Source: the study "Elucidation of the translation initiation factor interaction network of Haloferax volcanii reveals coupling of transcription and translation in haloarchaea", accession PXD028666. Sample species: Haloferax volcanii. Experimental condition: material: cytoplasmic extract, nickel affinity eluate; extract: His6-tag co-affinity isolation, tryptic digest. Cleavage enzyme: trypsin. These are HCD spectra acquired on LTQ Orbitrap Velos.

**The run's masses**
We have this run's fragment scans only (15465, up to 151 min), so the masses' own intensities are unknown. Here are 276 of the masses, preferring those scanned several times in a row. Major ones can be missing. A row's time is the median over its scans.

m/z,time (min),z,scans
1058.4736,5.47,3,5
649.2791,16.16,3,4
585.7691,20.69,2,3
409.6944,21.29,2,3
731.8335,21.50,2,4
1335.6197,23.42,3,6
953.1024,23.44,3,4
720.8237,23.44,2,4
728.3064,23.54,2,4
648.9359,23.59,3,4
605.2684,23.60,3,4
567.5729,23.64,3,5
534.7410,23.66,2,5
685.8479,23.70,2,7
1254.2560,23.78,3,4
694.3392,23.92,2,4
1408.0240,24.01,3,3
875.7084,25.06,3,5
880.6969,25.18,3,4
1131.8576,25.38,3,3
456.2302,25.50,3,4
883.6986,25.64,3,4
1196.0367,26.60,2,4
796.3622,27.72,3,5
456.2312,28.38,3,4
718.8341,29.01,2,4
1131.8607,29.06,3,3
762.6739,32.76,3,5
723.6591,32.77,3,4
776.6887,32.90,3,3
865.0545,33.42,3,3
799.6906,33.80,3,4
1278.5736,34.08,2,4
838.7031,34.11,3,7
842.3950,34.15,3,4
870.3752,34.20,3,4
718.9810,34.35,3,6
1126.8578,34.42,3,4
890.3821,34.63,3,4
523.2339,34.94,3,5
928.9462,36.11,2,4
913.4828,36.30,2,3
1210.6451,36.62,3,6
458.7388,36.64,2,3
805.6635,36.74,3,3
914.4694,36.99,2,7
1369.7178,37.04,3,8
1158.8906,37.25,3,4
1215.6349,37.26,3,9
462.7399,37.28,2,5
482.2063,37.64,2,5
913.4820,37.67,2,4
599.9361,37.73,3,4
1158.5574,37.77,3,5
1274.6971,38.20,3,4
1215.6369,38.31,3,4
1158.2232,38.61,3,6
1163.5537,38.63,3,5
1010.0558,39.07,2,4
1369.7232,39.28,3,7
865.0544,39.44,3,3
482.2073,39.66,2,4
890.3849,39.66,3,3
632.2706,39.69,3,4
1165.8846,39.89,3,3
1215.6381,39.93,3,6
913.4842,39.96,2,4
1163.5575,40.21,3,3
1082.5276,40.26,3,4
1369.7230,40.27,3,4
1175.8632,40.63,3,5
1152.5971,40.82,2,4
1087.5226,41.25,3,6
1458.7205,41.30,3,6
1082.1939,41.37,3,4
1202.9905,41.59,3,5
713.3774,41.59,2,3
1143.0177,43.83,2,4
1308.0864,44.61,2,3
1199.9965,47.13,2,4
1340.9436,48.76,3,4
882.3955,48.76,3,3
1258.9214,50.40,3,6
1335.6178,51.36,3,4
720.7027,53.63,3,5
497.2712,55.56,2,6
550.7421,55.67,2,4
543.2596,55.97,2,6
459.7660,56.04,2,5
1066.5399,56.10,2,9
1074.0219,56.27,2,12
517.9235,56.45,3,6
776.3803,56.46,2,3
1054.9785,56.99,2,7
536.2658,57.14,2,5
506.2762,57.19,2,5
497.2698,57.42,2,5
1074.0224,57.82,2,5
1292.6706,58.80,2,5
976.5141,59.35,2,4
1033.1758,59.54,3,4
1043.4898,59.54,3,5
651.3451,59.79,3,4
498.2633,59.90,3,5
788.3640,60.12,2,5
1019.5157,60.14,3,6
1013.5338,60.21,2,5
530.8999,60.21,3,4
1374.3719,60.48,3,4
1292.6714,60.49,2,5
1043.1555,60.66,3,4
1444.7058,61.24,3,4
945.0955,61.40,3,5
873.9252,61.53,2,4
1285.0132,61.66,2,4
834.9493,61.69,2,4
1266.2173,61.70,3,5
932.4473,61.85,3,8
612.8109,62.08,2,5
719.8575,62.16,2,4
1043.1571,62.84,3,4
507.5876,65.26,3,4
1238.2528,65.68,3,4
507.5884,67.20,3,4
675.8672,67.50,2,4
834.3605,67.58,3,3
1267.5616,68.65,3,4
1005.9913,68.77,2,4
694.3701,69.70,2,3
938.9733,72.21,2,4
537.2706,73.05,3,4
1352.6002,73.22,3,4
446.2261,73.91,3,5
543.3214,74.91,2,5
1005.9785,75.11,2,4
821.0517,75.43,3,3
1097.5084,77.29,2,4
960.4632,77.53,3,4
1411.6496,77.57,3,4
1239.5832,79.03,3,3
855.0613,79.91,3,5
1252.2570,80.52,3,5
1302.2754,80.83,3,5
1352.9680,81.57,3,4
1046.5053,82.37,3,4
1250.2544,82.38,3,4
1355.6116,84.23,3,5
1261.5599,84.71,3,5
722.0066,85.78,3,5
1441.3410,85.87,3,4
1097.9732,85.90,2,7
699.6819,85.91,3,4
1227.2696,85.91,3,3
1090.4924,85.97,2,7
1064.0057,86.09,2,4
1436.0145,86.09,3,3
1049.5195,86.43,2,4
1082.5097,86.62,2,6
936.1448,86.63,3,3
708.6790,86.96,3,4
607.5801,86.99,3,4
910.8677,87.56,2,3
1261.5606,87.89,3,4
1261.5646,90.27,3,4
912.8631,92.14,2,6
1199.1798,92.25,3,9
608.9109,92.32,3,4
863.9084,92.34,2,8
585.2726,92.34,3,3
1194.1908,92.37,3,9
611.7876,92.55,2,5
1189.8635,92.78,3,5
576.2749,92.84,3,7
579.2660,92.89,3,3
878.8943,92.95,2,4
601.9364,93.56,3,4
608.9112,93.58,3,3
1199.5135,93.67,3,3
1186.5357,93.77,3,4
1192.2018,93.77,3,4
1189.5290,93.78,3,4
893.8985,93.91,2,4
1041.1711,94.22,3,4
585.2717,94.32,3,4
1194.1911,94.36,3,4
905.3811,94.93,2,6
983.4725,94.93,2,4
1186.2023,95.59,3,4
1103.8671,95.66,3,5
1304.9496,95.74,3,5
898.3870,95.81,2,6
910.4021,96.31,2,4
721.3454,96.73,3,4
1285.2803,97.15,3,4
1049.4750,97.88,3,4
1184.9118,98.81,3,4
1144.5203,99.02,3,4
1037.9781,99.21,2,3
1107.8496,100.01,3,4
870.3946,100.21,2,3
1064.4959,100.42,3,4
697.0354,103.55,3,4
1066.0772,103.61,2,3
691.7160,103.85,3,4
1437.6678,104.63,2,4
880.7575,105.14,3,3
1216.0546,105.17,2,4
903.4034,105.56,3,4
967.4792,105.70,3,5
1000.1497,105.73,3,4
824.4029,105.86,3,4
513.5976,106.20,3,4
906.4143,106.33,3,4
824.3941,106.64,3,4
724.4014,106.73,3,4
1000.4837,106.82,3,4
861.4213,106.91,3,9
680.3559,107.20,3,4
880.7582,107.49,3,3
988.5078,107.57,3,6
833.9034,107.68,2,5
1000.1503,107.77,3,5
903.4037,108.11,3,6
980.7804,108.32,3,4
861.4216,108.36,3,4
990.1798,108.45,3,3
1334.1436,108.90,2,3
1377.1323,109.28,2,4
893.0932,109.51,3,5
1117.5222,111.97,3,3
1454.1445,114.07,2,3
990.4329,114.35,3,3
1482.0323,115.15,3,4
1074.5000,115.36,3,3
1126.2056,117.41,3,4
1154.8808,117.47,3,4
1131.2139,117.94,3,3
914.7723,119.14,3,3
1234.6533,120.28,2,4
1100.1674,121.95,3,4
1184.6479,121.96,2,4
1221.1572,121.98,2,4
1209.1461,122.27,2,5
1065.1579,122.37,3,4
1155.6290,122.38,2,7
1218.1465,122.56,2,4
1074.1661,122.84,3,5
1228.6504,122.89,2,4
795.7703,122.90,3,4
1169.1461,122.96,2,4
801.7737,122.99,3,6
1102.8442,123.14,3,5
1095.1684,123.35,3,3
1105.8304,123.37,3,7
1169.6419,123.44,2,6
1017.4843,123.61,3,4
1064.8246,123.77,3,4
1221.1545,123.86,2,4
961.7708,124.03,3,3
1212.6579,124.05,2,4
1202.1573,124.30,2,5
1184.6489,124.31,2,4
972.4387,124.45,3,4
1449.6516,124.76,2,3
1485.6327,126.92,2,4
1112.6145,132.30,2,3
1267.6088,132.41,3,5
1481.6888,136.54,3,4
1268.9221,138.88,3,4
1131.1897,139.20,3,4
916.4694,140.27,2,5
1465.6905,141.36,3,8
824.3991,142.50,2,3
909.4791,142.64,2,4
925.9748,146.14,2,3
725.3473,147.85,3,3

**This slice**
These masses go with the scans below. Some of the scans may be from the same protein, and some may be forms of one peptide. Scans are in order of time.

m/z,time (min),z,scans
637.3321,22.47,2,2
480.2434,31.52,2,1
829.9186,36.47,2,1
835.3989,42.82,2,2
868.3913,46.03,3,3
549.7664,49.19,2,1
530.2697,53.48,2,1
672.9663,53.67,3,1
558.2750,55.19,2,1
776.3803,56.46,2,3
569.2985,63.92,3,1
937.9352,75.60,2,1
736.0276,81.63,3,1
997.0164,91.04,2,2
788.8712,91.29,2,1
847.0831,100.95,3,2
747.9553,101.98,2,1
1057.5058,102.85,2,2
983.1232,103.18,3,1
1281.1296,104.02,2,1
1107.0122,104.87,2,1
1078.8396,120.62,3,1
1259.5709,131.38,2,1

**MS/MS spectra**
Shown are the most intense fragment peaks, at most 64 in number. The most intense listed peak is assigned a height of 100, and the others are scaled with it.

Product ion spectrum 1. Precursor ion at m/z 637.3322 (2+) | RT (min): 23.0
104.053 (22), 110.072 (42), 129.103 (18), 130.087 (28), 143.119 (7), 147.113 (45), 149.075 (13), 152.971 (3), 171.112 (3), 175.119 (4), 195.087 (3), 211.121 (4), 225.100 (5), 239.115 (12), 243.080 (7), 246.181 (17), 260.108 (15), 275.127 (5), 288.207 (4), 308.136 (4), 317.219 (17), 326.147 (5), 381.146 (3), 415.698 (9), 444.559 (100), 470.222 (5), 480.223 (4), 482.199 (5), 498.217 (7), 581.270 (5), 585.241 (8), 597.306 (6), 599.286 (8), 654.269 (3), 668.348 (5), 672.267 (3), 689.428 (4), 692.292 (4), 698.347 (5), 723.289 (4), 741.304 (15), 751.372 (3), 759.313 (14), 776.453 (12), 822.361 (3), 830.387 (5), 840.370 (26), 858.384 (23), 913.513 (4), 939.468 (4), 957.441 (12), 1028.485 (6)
Ranking: unknown

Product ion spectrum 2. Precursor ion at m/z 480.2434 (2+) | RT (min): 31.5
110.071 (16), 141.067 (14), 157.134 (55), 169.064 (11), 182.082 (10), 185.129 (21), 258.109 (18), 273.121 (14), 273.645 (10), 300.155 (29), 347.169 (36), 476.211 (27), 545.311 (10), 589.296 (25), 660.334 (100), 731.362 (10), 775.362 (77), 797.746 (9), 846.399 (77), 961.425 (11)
Ranking:
1. IADALEGRD (near certain)
Protein: Glycine-rich protein (JK351_00320, A0A8T5BUY1)
Assignments:
110.071 16 unassigned
141.067 14 unassigned
157.134 55 a2
169.064 11 unassigned
182.082 10 unassigned
185.129 21 b2
258.109 18 int ADA
273.121 14 y2-NH3
273.645 10 unassigned
300.155 29 b3
347.169 36 y3
476.211 27 y4
545.311 10 unassigned
589.296 25 y5
660.334 100 y6
731.362 10 unassigned
775.362 77 y7
797.746 9 unassigned
846.399 77 y8
961.425 11 unassigned

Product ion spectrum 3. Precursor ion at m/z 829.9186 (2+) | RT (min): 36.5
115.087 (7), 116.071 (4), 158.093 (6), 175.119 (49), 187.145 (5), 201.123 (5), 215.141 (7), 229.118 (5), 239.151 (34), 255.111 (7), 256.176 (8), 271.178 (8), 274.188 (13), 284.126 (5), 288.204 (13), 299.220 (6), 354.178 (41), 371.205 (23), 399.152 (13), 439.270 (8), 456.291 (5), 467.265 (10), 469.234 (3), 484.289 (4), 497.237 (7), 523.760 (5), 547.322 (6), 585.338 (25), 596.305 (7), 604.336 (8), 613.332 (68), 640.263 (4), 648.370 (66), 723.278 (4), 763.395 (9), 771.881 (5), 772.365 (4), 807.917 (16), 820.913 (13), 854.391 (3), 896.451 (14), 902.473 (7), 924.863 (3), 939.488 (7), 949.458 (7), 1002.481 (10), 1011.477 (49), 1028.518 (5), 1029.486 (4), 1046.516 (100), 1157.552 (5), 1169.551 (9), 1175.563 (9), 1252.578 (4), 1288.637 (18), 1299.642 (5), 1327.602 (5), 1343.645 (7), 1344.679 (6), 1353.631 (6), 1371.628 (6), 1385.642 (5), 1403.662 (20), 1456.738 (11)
Ranking:
1. VRDLEPGEDTGTTIR (near certain)
Protein: DNA gyrase subunit B (gyrB, D4GZ01)
Assignments:
115.087 7 unassigned
116.071 4 unassigned
158.093 6 y1-NH3
175.119 49 y1
187.145 5 int TI-CO
201.123 5 int DL-CO
215.141 7 int TI
229.118 5 int DL
239.151 34 b2-NH3
255.111 7 unassigned
256.176 8 b2
271.178 8 y2-NH3
274.188 13 unassigned
284.126 5 int EPG
288.204 13 y2
299.220 6 unassigned
354.178 41 b3-NH3
371.205 23 b3
399.152 13 int PGED
439.270 8 unassigned
456.291 5 a4
467.265 10 b4-NH3
469.234 3 unassigned
484.289 4 b4
497.237 7 b9-H2O 2+
523.760 5 y10 2+
547.322 6 y5
585.338 25 a5
596.305 7 b5-NH3
604.336 8 unassigned
613.332 68 b5
640.263 4 unassigned
648.370 66 y6
723.278 4 unassigned
763.395 9 y7
771.881 5 y14-NH3 2+
772.365 4 unassigned
807.917 16 unassigned
820.913 13 prec-H2O 2+
854.391 3 unassigned
896.451 14 b8
902.473 7 unassigned
924.863 3 unassigned
939.488 7 unassigned
949.458 7 y9
1002.481 10 unassigned
1011.477 49 b9
1028.518 5 unassigned
1029.486 4 y10-NH3
1046.516 100 y10
1157.552 5 y11-H2O
1169.551 9 b11
1175.563 9 y11
1252.578 4 b12-H2O
1288.637 18 y12
1299.642 5 unassigned
1327.602 5 unassigned
1343.645 7 a13
1344.679 6 unassigned
1353.631 6 b13-H2O
1371.628 6 b13
1385.642 5 y13-H2O
1403.662 20 y13
1456.738 11 unassigned

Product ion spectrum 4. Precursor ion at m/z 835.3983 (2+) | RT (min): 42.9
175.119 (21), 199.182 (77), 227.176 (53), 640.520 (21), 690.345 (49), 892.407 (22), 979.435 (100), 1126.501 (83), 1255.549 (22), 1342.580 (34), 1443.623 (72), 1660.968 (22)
Ranking:
1. ILTSEFSSDEEKER (near certain)
Protein: DNA-directed RNA polymerase subunit Rpo1N (rpo1N, A0A558GC89)
Assignments:
175.119 21 y1
199.182 77 a2
227.176 53 b2
640.520 21 unassigned
690.345 49 y5
892.407 22 y7
979.435 100 y8
1126.501 83 y9
1255.549 22 y10
1342.580 34 y11
1443.623 72 y12
1660.968 22 unassigned

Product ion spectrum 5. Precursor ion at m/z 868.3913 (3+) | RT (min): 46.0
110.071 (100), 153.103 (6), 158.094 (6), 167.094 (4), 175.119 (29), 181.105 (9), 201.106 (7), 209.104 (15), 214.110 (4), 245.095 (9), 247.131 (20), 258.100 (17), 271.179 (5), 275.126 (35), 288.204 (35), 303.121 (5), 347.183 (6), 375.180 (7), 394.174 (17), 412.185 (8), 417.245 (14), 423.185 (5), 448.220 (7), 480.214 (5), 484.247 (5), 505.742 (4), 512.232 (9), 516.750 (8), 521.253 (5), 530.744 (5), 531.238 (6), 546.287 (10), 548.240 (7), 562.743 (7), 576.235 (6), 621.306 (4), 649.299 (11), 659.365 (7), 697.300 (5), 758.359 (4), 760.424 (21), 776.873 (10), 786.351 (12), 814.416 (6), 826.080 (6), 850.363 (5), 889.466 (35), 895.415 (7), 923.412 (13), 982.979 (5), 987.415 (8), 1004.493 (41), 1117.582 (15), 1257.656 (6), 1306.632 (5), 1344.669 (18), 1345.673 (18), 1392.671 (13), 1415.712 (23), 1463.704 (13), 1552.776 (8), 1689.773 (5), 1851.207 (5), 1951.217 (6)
Ranking: unassigned

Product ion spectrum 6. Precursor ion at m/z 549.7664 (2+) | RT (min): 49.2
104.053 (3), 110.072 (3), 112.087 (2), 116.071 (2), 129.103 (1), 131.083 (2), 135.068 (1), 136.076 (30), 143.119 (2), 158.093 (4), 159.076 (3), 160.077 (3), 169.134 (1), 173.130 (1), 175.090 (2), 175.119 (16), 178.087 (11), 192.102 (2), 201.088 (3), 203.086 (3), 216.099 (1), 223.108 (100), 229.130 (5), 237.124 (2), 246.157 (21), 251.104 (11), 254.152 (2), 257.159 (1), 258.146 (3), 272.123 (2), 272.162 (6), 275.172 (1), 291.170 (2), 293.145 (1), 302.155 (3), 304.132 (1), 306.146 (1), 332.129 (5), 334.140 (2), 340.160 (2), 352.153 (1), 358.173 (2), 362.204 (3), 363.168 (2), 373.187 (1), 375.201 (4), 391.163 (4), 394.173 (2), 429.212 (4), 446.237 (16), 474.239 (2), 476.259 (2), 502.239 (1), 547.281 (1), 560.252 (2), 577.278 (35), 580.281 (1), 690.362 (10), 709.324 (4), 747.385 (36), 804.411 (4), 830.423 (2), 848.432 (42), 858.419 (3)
Ranking:
1. SYTGLMAEAR (near certain)
Protein: UPF0145 protein JK351_01350 (JK351_01350, A0A8T5BX32)
Assignments:
104.053 3 Imm-M
110.072 3 unassigned
112.087 2 Imm-R-NH3
116.071 2 unassigned
129.103 1 unassigned
131.083 2 int TG-CO
135.068 1 unassigned
136.076 30 Imm-Y
143.119 2 unassigned
158.093 4 y1-NH3
159.076 3 int TG
160.077 3 unassigned
169.134 1 unassigned
173.130 1 unassigned
175.090 2 int MA-CO
175.119 16 y1
178.087 11 unassigned
192.102 2 unassigned
201.088 3 int AE
203.086 3 int MA
216.099 1 unassigned
223.108 100 a2
229.130 5 y2-NH3
237.124 2 unassigned
246.157 21 y2
251.104 11 b2
254.152 2 int TGL-H2O
257.159 1 unassigned
258.146 3 unassigned
272.123 2 int AEA
272.162 6 int TGL
275.172 1 unassigned
291.170 2 unassigned
293.145 1 unassigned
302.155 3 int GLM
304.132 1 unassigned
306.146 1 unassigned
332.129 5 int MAE
334.140 2 b3-H2O
340.160 2 unassigned
352.153 1 b3
358.173 2 y3-NH3
362.204 3 unassigned
363.168 2 unassigned
373.187 1 int GLMA
375.201 4 y3
391.163 4 b4-H2O
394.173 2 unassigned
429.212 4 y4-NH3
446.237 16 y4
474.239 2 unassigned
476.259 2 unassigned
502.239 1 unassigned
547.281 1 unassigned
560.252 2 y5-NH3
577.278 35 y5
580.281 1 unassigned
690.362 10 y6
709.324 4 unassigned
747.385 36 y7
804.411 4 unassigned
830.423 2 y8-H2O
848.432 42 y8
858.419 3 unassigned

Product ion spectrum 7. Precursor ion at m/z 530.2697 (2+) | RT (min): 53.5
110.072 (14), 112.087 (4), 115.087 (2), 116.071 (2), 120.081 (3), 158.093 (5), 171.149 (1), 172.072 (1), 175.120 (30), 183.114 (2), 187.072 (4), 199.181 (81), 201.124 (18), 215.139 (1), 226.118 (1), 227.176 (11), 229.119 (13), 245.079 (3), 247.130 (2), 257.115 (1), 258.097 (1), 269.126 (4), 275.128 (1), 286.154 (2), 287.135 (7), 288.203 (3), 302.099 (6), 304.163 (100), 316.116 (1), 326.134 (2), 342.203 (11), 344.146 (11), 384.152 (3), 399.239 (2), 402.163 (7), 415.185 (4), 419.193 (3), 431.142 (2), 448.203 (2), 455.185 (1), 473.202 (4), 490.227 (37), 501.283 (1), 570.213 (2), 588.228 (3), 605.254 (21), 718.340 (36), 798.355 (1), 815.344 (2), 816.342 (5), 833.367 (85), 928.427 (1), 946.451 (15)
Ranking:
1. LIDLDADER (near certain)
Protein: Small ribosomal subunit protein uS10 (rps10p, A0A384LFL3)
Assignments:
110.072 14 unassigned
112.087 4 Imm-R-NH3
115.087 2 unassigned
116.071 2 unassigned
120.081 3 unassigned
158.093 5 y1-NH3
171.149 1 unassigned
172.072 1 unassigned
175.120 30 y1
183.114 2 unassigned
187.072 4 int DA
199.181 81 a2
201.124 18 int ID-CO
215.139 1 unassigned
226.118 1 unassigned
227.176 11 b2
229.119 13 int ID
245.079 3 int DE
247.130 2 unassigned
257.115 1 unassigned
258.097 1 unassigned
269.126 4 unassigned
275.128 1 unassigned
286.154 2 y2-H2O
287.135 7 y2-NH3
288.203 3 unassigned
302.099 6 int DAD
304.163 100 y2
316.116 1 int ADE
326.134 2 unassigned
342.203 11 b3
344.146 11 int DLD
384.152 3 unassigned
399.239 2 unassigned
402.163 7 y3-NH3
415.185 4 int DLDA
419.193 3 y3
431.142 2 int DADE
448.203 2 unassigned
455.185 1 unassigned
473.202 4 y4-NH3
490.227 37 y4
501.283 1 unassigned
570.213 2 unassigned
588.228 3 y5-NH3
605.254 21 y5
718.340 36 y6
798.355 1 unassigned
815.344 2 unassigned
816.342 5 y7-NH3
833.367 85 y7
928.427 1 unassigned
946.451 15 y8

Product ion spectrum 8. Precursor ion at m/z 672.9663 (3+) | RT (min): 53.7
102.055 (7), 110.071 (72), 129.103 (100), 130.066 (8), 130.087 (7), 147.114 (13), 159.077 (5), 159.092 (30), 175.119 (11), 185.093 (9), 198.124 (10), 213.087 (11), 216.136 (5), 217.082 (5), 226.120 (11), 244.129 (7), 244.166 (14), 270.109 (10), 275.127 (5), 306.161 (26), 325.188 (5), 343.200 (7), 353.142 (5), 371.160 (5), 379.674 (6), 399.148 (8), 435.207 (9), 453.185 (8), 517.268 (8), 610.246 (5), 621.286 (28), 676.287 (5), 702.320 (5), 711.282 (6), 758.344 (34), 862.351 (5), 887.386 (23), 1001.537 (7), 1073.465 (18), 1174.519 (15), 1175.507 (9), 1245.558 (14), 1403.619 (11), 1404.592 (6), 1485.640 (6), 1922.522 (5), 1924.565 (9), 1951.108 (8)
Ranking:
1. KSPDGEGTATWEHWEMR (near certain)
Protein: Small ribosomal subunit protein uS10 (rps10p, A0A384LFL3)
Assignments:
102.055 7 Imm-E
110.071 72 Imm-H
129.103 100 unassigned
130.066 8 unassigned
130.087 7 unassigned
147.114 13 unassigned
159.077 5 int GT
159.092 30 Imm-W
175.119 11 y1
185.093 9 int SP
198.124 10 b2-H2O
213.087 11 int PD
216.136 5 b2
217.082 5 unassigned
226.120 11 unassigned
244.129 7 unassigned
244.166 14 unassigned
270.109 10 int PDG
275.127 5 unassigned
306.161 26 y2
325.188 5 unassigned
343.200 7 unassigned
353.142 5 unassigned
371.160 5 y5-NH3 2+
379.674 6 y5 2+
399.148 8 int PDGE
435.207 9 y3
453.185 8 int WEH
517.268 8 unassigned
610.246 5 unassigned
621.286 28 y4
676.287 5 unassigned
702.320 5 y11 2+
711.282 6 unassigned
758.344 34 y5
862.351 5 unassigned
887.386 23 y6
1001.537 7 unassigned
1073.465 18 y7
1174.519 15 y8
1175.507 9 y8 M+1
1245.558 14 y9
1403.619 11 y11
1404.592 6 unassigned
1485.640 6 unassigned
1922.522 5 unassigned
1924.565 9 unassigned
1951.108 8 unassigned

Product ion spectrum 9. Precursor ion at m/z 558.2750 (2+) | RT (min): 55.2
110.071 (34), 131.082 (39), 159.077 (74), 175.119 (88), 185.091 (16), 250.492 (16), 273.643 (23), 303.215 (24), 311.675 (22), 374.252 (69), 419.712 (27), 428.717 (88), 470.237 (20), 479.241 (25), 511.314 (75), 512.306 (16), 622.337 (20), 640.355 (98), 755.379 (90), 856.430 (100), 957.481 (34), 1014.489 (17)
Ranking:
1. TGTTDEHAKR (near certain)
Protein: DUF3209 family protein (GOC85_11635, A0A8T5C829)
Assignments:
110.071 34 Imm-H
131.082 39 a2
159.077 74 b2
175.119 88 y1
185.091 16 unassigned
250.492 16 unassigned
273.643 23 unassigned
303.215 24 y2
311.675 22 y5-H2O 2+
374.252 69 y3
419.712 27 y7-H2O 2+
428.717 88 y7 2+
470.237 20 y8-H2O 2+
479.241 25 y8 2+
511.314 75 y4
512.306 16 unassigned
622.337 20 y5-H2O
640.355 98 y5
755.379 90 y6
856.430 100 y7
957.481 34 y8
1014.489 17 y9

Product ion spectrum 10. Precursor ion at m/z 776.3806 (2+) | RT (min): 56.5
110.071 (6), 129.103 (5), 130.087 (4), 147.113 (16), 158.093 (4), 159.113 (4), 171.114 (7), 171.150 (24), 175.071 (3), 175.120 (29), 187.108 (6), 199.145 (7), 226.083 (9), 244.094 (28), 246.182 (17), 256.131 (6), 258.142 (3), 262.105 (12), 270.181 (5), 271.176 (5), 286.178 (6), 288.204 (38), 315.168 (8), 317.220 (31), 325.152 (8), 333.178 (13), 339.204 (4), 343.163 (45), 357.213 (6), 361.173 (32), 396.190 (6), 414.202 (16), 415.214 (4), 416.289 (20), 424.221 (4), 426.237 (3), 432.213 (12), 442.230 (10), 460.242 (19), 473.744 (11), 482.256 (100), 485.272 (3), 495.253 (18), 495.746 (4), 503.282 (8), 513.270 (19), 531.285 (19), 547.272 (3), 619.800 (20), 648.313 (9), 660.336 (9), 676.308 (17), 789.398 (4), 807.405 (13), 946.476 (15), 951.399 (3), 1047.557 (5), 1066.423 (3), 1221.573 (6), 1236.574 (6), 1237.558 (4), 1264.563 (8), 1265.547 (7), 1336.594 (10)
Ranking: unknown

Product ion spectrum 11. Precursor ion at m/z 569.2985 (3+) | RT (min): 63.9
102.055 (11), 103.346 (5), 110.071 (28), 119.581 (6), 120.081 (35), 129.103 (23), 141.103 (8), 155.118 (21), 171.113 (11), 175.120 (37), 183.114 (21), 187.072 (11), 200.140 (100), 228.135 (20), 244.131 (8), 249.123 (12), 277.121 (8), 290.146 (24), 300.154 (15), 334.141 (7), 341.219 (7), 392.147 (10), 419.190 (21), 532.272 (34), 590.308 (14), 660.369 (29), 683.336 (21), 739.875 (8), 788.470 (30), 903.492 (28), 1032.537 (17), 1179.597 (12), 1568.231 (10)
Ranking:
1. NLLGEFEDKKLEDR (near certain)
Protein: Putative nickel-responsive regulator (nikR, A0A558G1C1)
Assignments:
102.055 11 Imm-E
103.346 5 unassigned
110.071 28 unassigned
119.581 6 unassigned
120.081 35 Imm-F
129.103 23 unassigned
141.103 8 unassigned
155.118 21 unassigned
171.113 11 int LG
175.120 37 y1
183.114 21 unassigned
187.072 11 int GE
200.140 100 a2
228.135 20 b2
244.131 8 int DK
249.123 12 int EF-CO
277.121 8 int EF
290.146 24 y2
300.154 15 int LGE
334.141 7 int GEF
341.219 7 b3
392.147 10 int FED
419.190 21 y3
532.272 34 y4
590.308 14 y9 2+
660.369 29 y5
683.336 21 y11 2+
739.875 8 y12 2+
788.470 30 y6
903.492 28 y7
1032.537 17 y8
1179.597 12 y9
1568.231 10 unassigned

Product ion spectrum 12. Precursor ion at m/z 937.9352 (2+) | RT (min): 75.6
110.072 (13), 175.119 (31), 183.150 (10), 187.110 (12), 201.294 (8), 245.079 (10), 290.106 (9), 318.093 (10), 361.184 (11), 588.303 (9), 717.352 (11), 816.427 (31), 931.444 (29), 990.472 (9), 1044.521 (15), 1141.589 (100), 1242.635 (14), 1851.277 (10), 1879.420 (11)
Ranking:
1. VSSDDETPIDVENIADR (near certain)
Protein: DNA-directed RNA polymerase subunit Rpo1N (rpo1N, A0A558GC89)
Assignments:
110.072 13 unassigned
175.119 31 y1
183.150 10 unassigned
187.110 12 b2
201.294 8 unassigned
245.079 10 int DE
290.106 9 unassigned
318.093 10 int SDD
361.184 11 y3
588.303 9 y5
717.352 11 y6
816.427 31 y7
931.444 29 y8
990.472 9 unassigned
1044.521 15 y9
1141.589 100 y10
1242.635 14 y11
1851.277 10 unassigned
1879.420 11 unassigned

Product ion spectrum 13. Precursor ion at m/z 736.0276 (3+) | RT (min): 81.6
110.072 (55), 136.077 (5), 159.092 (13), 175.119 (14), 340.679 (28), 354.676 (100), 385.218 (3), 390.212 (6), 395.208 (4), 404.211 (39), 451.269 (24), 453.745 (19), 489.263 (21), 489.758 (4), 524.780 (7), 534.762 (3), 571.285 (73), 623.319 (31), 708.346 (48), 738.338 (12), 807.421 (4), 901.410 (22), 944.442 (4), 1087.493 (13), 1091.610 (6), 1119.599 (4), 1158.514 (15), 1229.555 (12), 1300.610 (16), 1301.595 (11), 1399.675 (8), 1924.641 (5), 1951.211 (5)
Ranking:
1. RVEADHVVAAAWYDGDYLR (near certain)
Protein: NAD(P)/FAD-dependent oxidoreductase (JK351_17155, A0A8T5C4U4)
Assignments:
110.072 55 Imm-H
136.077 5 Imm-Y
159.092 13 Imm-W
175.119 14 y1
340.679 28 unassigned
354.676 100 b6 2+
385.218 3 b3
390.212 6 unassigned
395.208 4 b7-H2O 2+
404.211 39 b7 2+
451.269 24 y3
453.745 19 b8 2+
489.263 21 b9 2+
489.758 4 b9 2+ M+1
524.780 7 b10 2+
534.762 3 unassigned
571.285 73 b5
623.319 31 y5
708.346 48 b6
738.338 12 y6
807.421 4 b7
901.410 22 y7
944.442 4 unassigned
1087.493 13 y8
1091.610 6 a11
1119.599 4 b11
1158.514 15 y9
1229.555 12 y10
1300.610 16 y11
1301.595 11 y11 M+1
1399.675 8 y12
1924.641 5 unassigned
1951.211 5 unassigned

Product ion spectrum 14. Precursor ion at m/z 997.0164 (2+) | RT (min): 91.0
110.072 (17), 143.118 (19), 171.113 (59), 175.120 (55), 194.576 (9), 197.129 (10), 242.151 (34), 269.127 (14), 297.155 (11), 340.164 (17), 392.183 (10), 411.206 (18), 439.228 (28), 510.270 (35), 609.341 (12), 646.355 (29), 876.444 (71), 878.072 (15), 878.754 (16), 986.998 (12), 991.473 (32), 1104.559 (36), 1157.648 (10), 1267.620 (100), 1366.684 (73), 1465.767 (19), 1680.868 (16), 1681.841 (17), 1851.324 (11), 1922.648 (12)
Ranking:
1. VAAAGGTVVYIDTEGLSVDR (near certain)
Protein: DNA repair and recombination protein RadB (radB, D4GWN1)
Assignments:
110.072 17 unassigned
143.118 19 a2
171.113 59 b2
175.120 55 y1
194.576 9 unassigned
197.129 10 unassigned
242.151 34 b3
269.127 14 unassigned
297.155 11 unassigned
340.164 17 unassigned
392.183 10 int YID
411.206 18 unassigned
439.228 28 unassigned
510.270 35 b7-H2O
609.341 12 b8-H2O
646.355 29 y6
876.444 71 y8
878.072 15 unassigned
878.754 16 unassigned
986.998 12 unassigned
991.473 32 y9
1104.559 36 y10
1157.648 10 unassigned
1267.620 100 y11
1366.684 73 y12
1465.767 19 y13
1680.868 16 unassigned
1681.841 17 unassigned
1851.324 11 unassigned
1922.648 12 unassigned

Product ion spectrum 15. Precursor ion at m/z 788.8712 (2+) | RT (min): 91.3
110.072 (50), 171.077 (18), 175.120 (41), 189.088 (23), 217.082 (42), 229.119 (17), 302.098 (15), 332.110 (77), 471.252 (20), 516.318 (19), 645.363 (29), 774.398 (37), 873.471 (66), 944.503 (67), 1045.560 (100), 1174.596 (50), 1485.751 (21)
Ranking:
1. TDDAETAVEEIVER (near certain)
Protein: TATA-box-binding protein 2 (tbp2, D4H071)
Assignments:
110.072 50 unassigned
171.077 18 unassigned
175.120 41 y1
189.088 23 a2
217.082 42 b2
229.119 17 int VE
302.098 15 int DDA
332.110 77 b3
471.252 20 int VEEI
516.318 19 y4
645.363 29 y5
774.398 37 y6
873.471 66 y7
944.503 67 y8
1045.560 100 y9
1174.596 50 y10
1485.751 21 unassigned

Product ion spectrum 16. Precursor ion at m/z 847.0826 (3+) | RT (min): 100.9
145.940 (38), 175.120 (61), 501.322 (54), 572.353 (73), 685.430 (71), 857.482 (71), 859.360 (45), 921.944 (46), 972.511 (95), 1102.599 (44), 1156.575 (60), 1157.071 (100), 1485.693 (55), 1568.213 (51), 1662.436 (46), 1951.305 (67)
Ranking:
1. AGVPEDEAREALEAEDGDLAAAIAR (very likely)
Protein: Nascent polypeptide-associated complex protein (nac, A0A8T5C6I8)
Assignments:
145.940 38 unassigned
175.120 61 y1
501.322 54 y5
572.353 73 y6
685.430 71 y7
857.482 71 y9
859.360 45 unassigned
921.944 46 unassigned
972.511 95 y10
1102.599 44 unassigned
1156.575 60 y22 2+
1157.071 100 y22 2+ M+1
1485.693 55 unassigned
1568.213 51 unassigned
1662.436 46 unassigned
1951.305 67 unassigned

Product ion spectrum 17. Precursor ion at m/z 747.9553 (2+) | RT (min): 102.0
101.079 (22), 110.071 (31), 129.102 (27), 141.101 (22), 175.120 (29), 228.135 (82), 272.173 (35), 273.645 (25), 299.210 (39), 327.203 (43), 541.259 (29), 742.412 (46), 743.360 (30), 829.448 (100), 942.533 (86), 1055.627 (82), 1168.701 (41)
Ranking:
1. VAGVILLSGVTNVPR (near certain)
Protein: Tubulin-like protein CetZ1 (cetZ1, D4GVD7)
Assignments:
101.079 22 unassigned
110.071 31 unassigned
129.102 27 unassigned
141.101 22 unassigned
175.120 29 y1
228.135 82 b3
272.173 35 y2
273.645 25 unassigned
299.210 39 a4
327.203 43 b4
541.259 29 unassigned
742.412 46 y7
743.360 30 unassigned
829.448 100 y8
942.533 86 y9
1055.627 82 y10
1168.701 41 y11

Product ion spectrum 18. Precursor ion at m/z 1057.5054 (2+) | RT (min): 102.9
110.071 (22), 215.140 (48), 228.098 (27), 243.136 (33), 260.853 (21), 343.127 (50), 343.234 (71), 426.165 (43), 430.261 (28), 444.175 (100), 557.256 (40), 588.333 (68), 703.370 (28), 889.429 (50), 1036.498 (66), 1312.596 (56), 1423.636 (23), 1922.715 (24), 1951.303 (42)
Ranking:
1. DTSGTIVQFEFGEDGTSPVK (very likely)
Protein: DNA-directed RNA polymerase subunit Rpo1N (rpo1N, A0A558GC89)
Assignments:
110.071 22 unassigned
215.140 48 int TI
228.098 27 unassigned
243.136 33 unassigned
260.853 21 unassigned
343.127 50 b4-H2O
343.234 71 y3
426.165 43 unassigned
430.261 28 y4
444.175 100 b5-H2O
557.256 40 b6-H2O
588.333 68 y6
703.370 28 y7
889.429 50 y9
1036.498 66 y10
1312.596 56 y12
1423.636 23 y13-NH3
1922.715 24 unassigned
1951.303 42 unassigned

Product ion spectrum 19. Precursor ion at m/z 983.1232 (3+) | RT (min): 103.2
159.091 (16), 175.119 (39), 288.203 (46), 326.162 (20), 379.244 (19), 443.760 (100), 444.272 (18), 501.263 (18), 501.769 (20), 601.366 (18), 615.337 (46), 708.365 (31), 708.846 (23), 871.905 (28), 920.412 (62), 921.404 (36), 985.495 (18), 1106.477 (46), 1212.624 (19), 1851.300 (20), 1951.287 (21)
Ranking:
1. WREWFDGEVPDDADLDDERLAELR (very likely)
Protein: NAD(P)/FAD-dependent oxidoreductase (JK351_17155, A0A8T5C4U4)
Assignments:
159.091 16 Imm-W
175.119 39 y1
288.203 46 y2
326.162 20 b2-NH3
379.244 19 y6 2+
443.760 100 y7 2+
444.272 18 unassigned
501.263 18 y8 2+
501.769 20 y8 2+ M+1
601.366 18 y5
615.337 46 y10 2+
708.365 31 y12 2+
708.846 23 unassigned
871.905 28 y15 2+
920.412 62 b6
921.404 36 b6 M+1
985.495 18 unassigned
1106.477 46 b8
1212.624 19 y10-NH3
1851.300 20 unassigned
1951.287 21 unassigned

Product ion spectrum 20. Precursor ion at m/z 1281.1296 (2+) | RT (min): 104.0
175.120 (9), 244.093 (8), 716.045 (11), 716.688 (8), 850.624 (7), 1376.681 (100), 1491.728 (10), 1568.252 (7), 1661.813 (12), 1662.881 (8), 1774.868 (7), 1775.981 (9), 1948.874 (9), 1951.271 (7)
Ranking:
1. DQGETVGVIAVDPSSPYTGGAVLGDR picked at isotope +1 (toss-up)
Protein: Methylmalonyl Co-A mutase-associated GTPase MeaB (meaB, A0A558G8S4), if the peptide is right
Assignments:
175.120 9 y1
244.093 8 b2
716.045 11 unassigned
716.688 8 unassigned
850.624 7 unassigned
1376.681 100 y14
1491.728 10 y15
1568.252 7 unassigned
1661.813 12 y17
1662.881 8 unassigned
1774.868 7 y18
1775.981 9 unassigned
1948.874 9 unassigned
1951.271 7 unassigned

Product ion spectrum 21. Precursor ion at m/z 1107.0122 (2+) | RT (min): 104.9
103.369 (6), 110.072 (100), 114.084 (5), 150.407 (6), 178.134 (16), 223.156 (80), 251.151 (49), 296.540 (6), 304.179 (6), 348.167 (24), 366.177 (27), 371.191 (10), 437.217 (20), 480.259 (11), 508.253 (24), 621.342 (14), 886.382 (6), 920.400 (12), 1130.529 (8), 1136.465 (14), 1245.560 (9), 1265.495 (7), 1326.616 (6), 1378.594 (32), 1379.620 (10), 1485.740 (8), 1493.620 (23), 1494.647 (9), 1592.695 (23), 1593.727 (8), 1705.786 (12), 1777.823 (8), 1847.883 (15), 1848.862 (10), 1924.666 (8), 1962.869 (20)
Ranking:
1. HLDAALVDLESEATRIDDDD (near certain)
Protein: DUF3209 family protein (GOC85_11635, A0A8T5C829)
Assignments:
103.369 6 unassigned
110.072 100 Imm-H
114.084 5 unassigned
150.407 6 unassigned
178.134 16 unassigned
223.156 80 a2
251.151 49 b2
296.540 6 unassigned
304.179 6 unassigned
348.167 24 b3-H2O
366.177 27 b3
371.191 10 int LDAA
437.217 20 b4
480.259 11 a5
508.253 24 b5
621.342 14 b6
886.382 6 unassigned
920.400 12 y8
1130.529 8 unassigned
1136.465 14 y10
1245.560 9 unassigned
1265.495 7 y11
1326.616 6 unassigned
1378.594 32 y12
1379.620 10 y12 M+1
1485.740 8 unassigned
1493.620 23 y13
1494.647 9 y13 M+1
1592.695 23 y14
1593.727 8 unassigned
1705.786 12 y15
1777.823 8 unassigned
1847.883 15 y17
1848.862 10 y17 M+1
1924.666 8 unassigned
1962.869 20 y18

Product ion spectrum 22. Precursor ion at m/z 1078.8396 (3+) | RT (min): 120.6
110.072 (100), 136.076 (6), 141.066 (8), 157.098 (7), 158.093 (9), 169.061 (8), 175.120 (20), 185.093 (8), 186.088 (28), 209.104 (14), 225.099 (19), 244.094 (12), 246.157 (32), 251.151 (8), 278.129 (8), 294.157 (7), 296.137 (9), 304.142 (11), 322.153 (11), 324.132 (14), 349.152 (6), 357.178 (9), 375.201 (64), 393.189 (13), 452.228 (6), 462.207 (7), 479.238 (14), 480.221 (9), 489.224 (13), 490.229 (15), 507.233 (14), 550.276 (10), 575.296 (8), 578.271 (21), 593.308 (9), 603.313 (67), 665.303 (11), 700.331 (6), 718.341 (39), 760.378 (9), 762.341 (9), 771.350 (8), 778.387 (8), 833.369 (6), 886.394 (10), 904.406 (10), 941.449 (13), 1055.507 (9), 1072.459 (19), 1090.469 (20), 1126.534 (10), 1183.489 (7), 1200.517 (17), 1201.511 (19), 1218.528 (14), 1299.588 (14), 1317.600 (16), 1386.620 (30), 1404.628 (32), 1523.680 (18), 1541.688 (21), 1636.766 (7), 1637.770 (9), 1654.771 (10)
Ranking: no peptide assigned

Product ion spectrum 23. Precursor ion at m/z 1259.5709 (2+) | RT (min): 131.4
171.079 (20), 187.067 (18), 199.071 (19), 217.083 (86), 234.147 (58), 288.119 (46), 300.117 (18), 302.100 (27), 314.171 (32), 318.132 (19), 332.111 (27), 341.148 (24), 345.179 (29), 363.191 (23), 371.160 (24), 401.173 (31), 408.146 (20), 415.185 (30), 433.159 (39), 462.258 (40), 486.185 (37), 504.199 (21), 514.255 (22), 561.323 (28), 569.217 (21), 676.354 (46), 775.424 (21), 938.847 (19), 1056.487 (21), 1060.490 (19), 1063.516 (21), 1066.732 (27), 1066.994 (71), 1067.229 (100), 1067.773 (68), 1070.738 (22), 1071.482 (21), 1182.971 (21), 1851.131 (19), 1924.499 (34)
Ranking:
1. TDTDATADYEFVDDAIVDVVESK (very likely)
Protein: DNA-directed RNA polymerase subunit Rpo1C (rpoA2, A0A558GCB9)
Assignments:
171.079 20 unassigned
187.067 18 unassigned
199.071 19 b2-H2O
217.083 86 b2
234.147 58 y2
288.119 46 int TDA
300.117 18 b3-H2O
302.100 27 int DDA
314.171 32 int VDV
318.132 19 b3
332.111 27 int DTD
341.148 24 unassigned
345.179 29 y3-H2O
363.191 23 y3
371.160 24 unassigned
401.173 31 int VDDA
408.146 20 int DYE
415.185 30 int DDAI
433.159 39 b4
462.258 40 y4
486.185 37 b5-H2O
504.199 21 b5
514.255 22 unassigned
561.323 28 y5
569.217 21 unassigned
676.354 46 y6
775.424 21 y7
938.847 19 unassigned
1056.487 21 unassigned
1060.490 19 unassigned
1063.516 21 unassigned
1066.732 27 unassigned
1066.994 71 unassigned
1067.229 100 unassigned
1067.773 68 unassigned
1070.738 22 unassigned
1071.482 21 unassigned
1182.971 21 unassigned
1851.131 19 unassigned
1924.499 34 unassigned

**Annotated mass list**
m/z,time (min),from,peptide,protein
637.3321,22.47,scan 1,not assigned,-
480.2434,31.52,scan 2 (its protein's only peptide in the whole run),IADALEGRD,Glycine-rich protein (A0A8T5BUY1) (rests on one peptide)
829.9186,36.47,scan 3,VRDLEPGEDTGTTIR,gyrB
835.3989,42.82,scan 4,ILTSEFSSDEEKER,rpo1N
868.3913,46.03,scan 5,not assigned,-
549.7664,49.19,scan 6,SYTGLMAEAR,UPF0145 protein JK351_01350 (A0A8T5BX32)
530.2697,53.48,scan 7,LIDLDADER,rps10p
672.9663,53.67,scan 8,KSPDGEGTATWEHWEMR,rps10p
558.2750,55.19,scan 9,TGTTDEHAKR,DUF3209 family protein (A0A8T5C829)
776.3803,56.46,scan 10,not assigned,-
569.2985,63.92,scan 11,NLLGEFEDKKLEDR,nikR
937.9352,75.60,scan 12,VSSDDETPIDVENIADR,rpo1N
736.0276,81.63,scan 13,RVEADHVVAAAWYDGDYLR,NAD(P)/FAD-dependent oxidoreductase (A0A8T5C4U4)
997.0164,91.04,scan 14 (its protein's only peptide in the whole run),VAAAGGTVVYIDTEGLSVDR,radB (rests on one peptide)
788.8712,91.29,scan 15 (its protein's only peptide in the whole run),TDDAETAVEEIVER,tbp2 (rests on one peptide)
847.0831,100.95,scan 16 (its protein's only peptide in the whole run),AGVPEDEAREALEAEDGDLAAAIAR,nac (rests on one peptide)
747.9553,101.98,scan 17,VAGVILLSGVTNVPR,cetZ1
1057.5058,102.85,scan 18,DTSGTIVQFEFGEDGTSPVK,rpo1N
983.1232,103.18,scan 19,WREWFDGEVPDDADLDDERLAELR,NAD(P)/FAD-dependent oxidoreductase (A0A8T5C4U4)
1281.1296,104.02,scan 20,DQGETVGVIAVDPSSPYTGGAVLGDR picked at isotope +1 (uncertain),"meaB, if the peptide is right"
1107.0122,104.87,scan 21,HLDAALVDLESEATRIDDDD,DUF3209 family protein (A0A8T5C829)
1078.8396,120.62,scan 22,not assigned,-
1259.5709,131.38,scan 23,TDTDATADYEFVDDAIVDVVESK,rpoA2

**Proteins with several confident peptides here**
- Scans 4, 12 and 18: 3 peptides of DNA-directed RNA polymerase subunit Rpo1N (rpo1N, A0A558GC89). These scans cover residues 895-945 of its 974 residues.
- Scans 7 and 8: 2 peptides of Small ribosomal subunit protein uS10 (rps10p, A0A384LFL3). These scans cover residues 51-67 and 72-80 of its 102 residues.
- Scans 9 and 21: 2 peptides of DUF3209 family protein (GOC85_11635, A0A8T5C829). These scans cover residues 17-26 and 59-78 of its 127 residues.
- Scans 13 and 19: 2 peptides of NAD(P)/FAD-dependent oxidoreductase (JK351_17155, A0A8T5C4U4). These scans cover residues 126-144 and 246-269 of its 329 residues.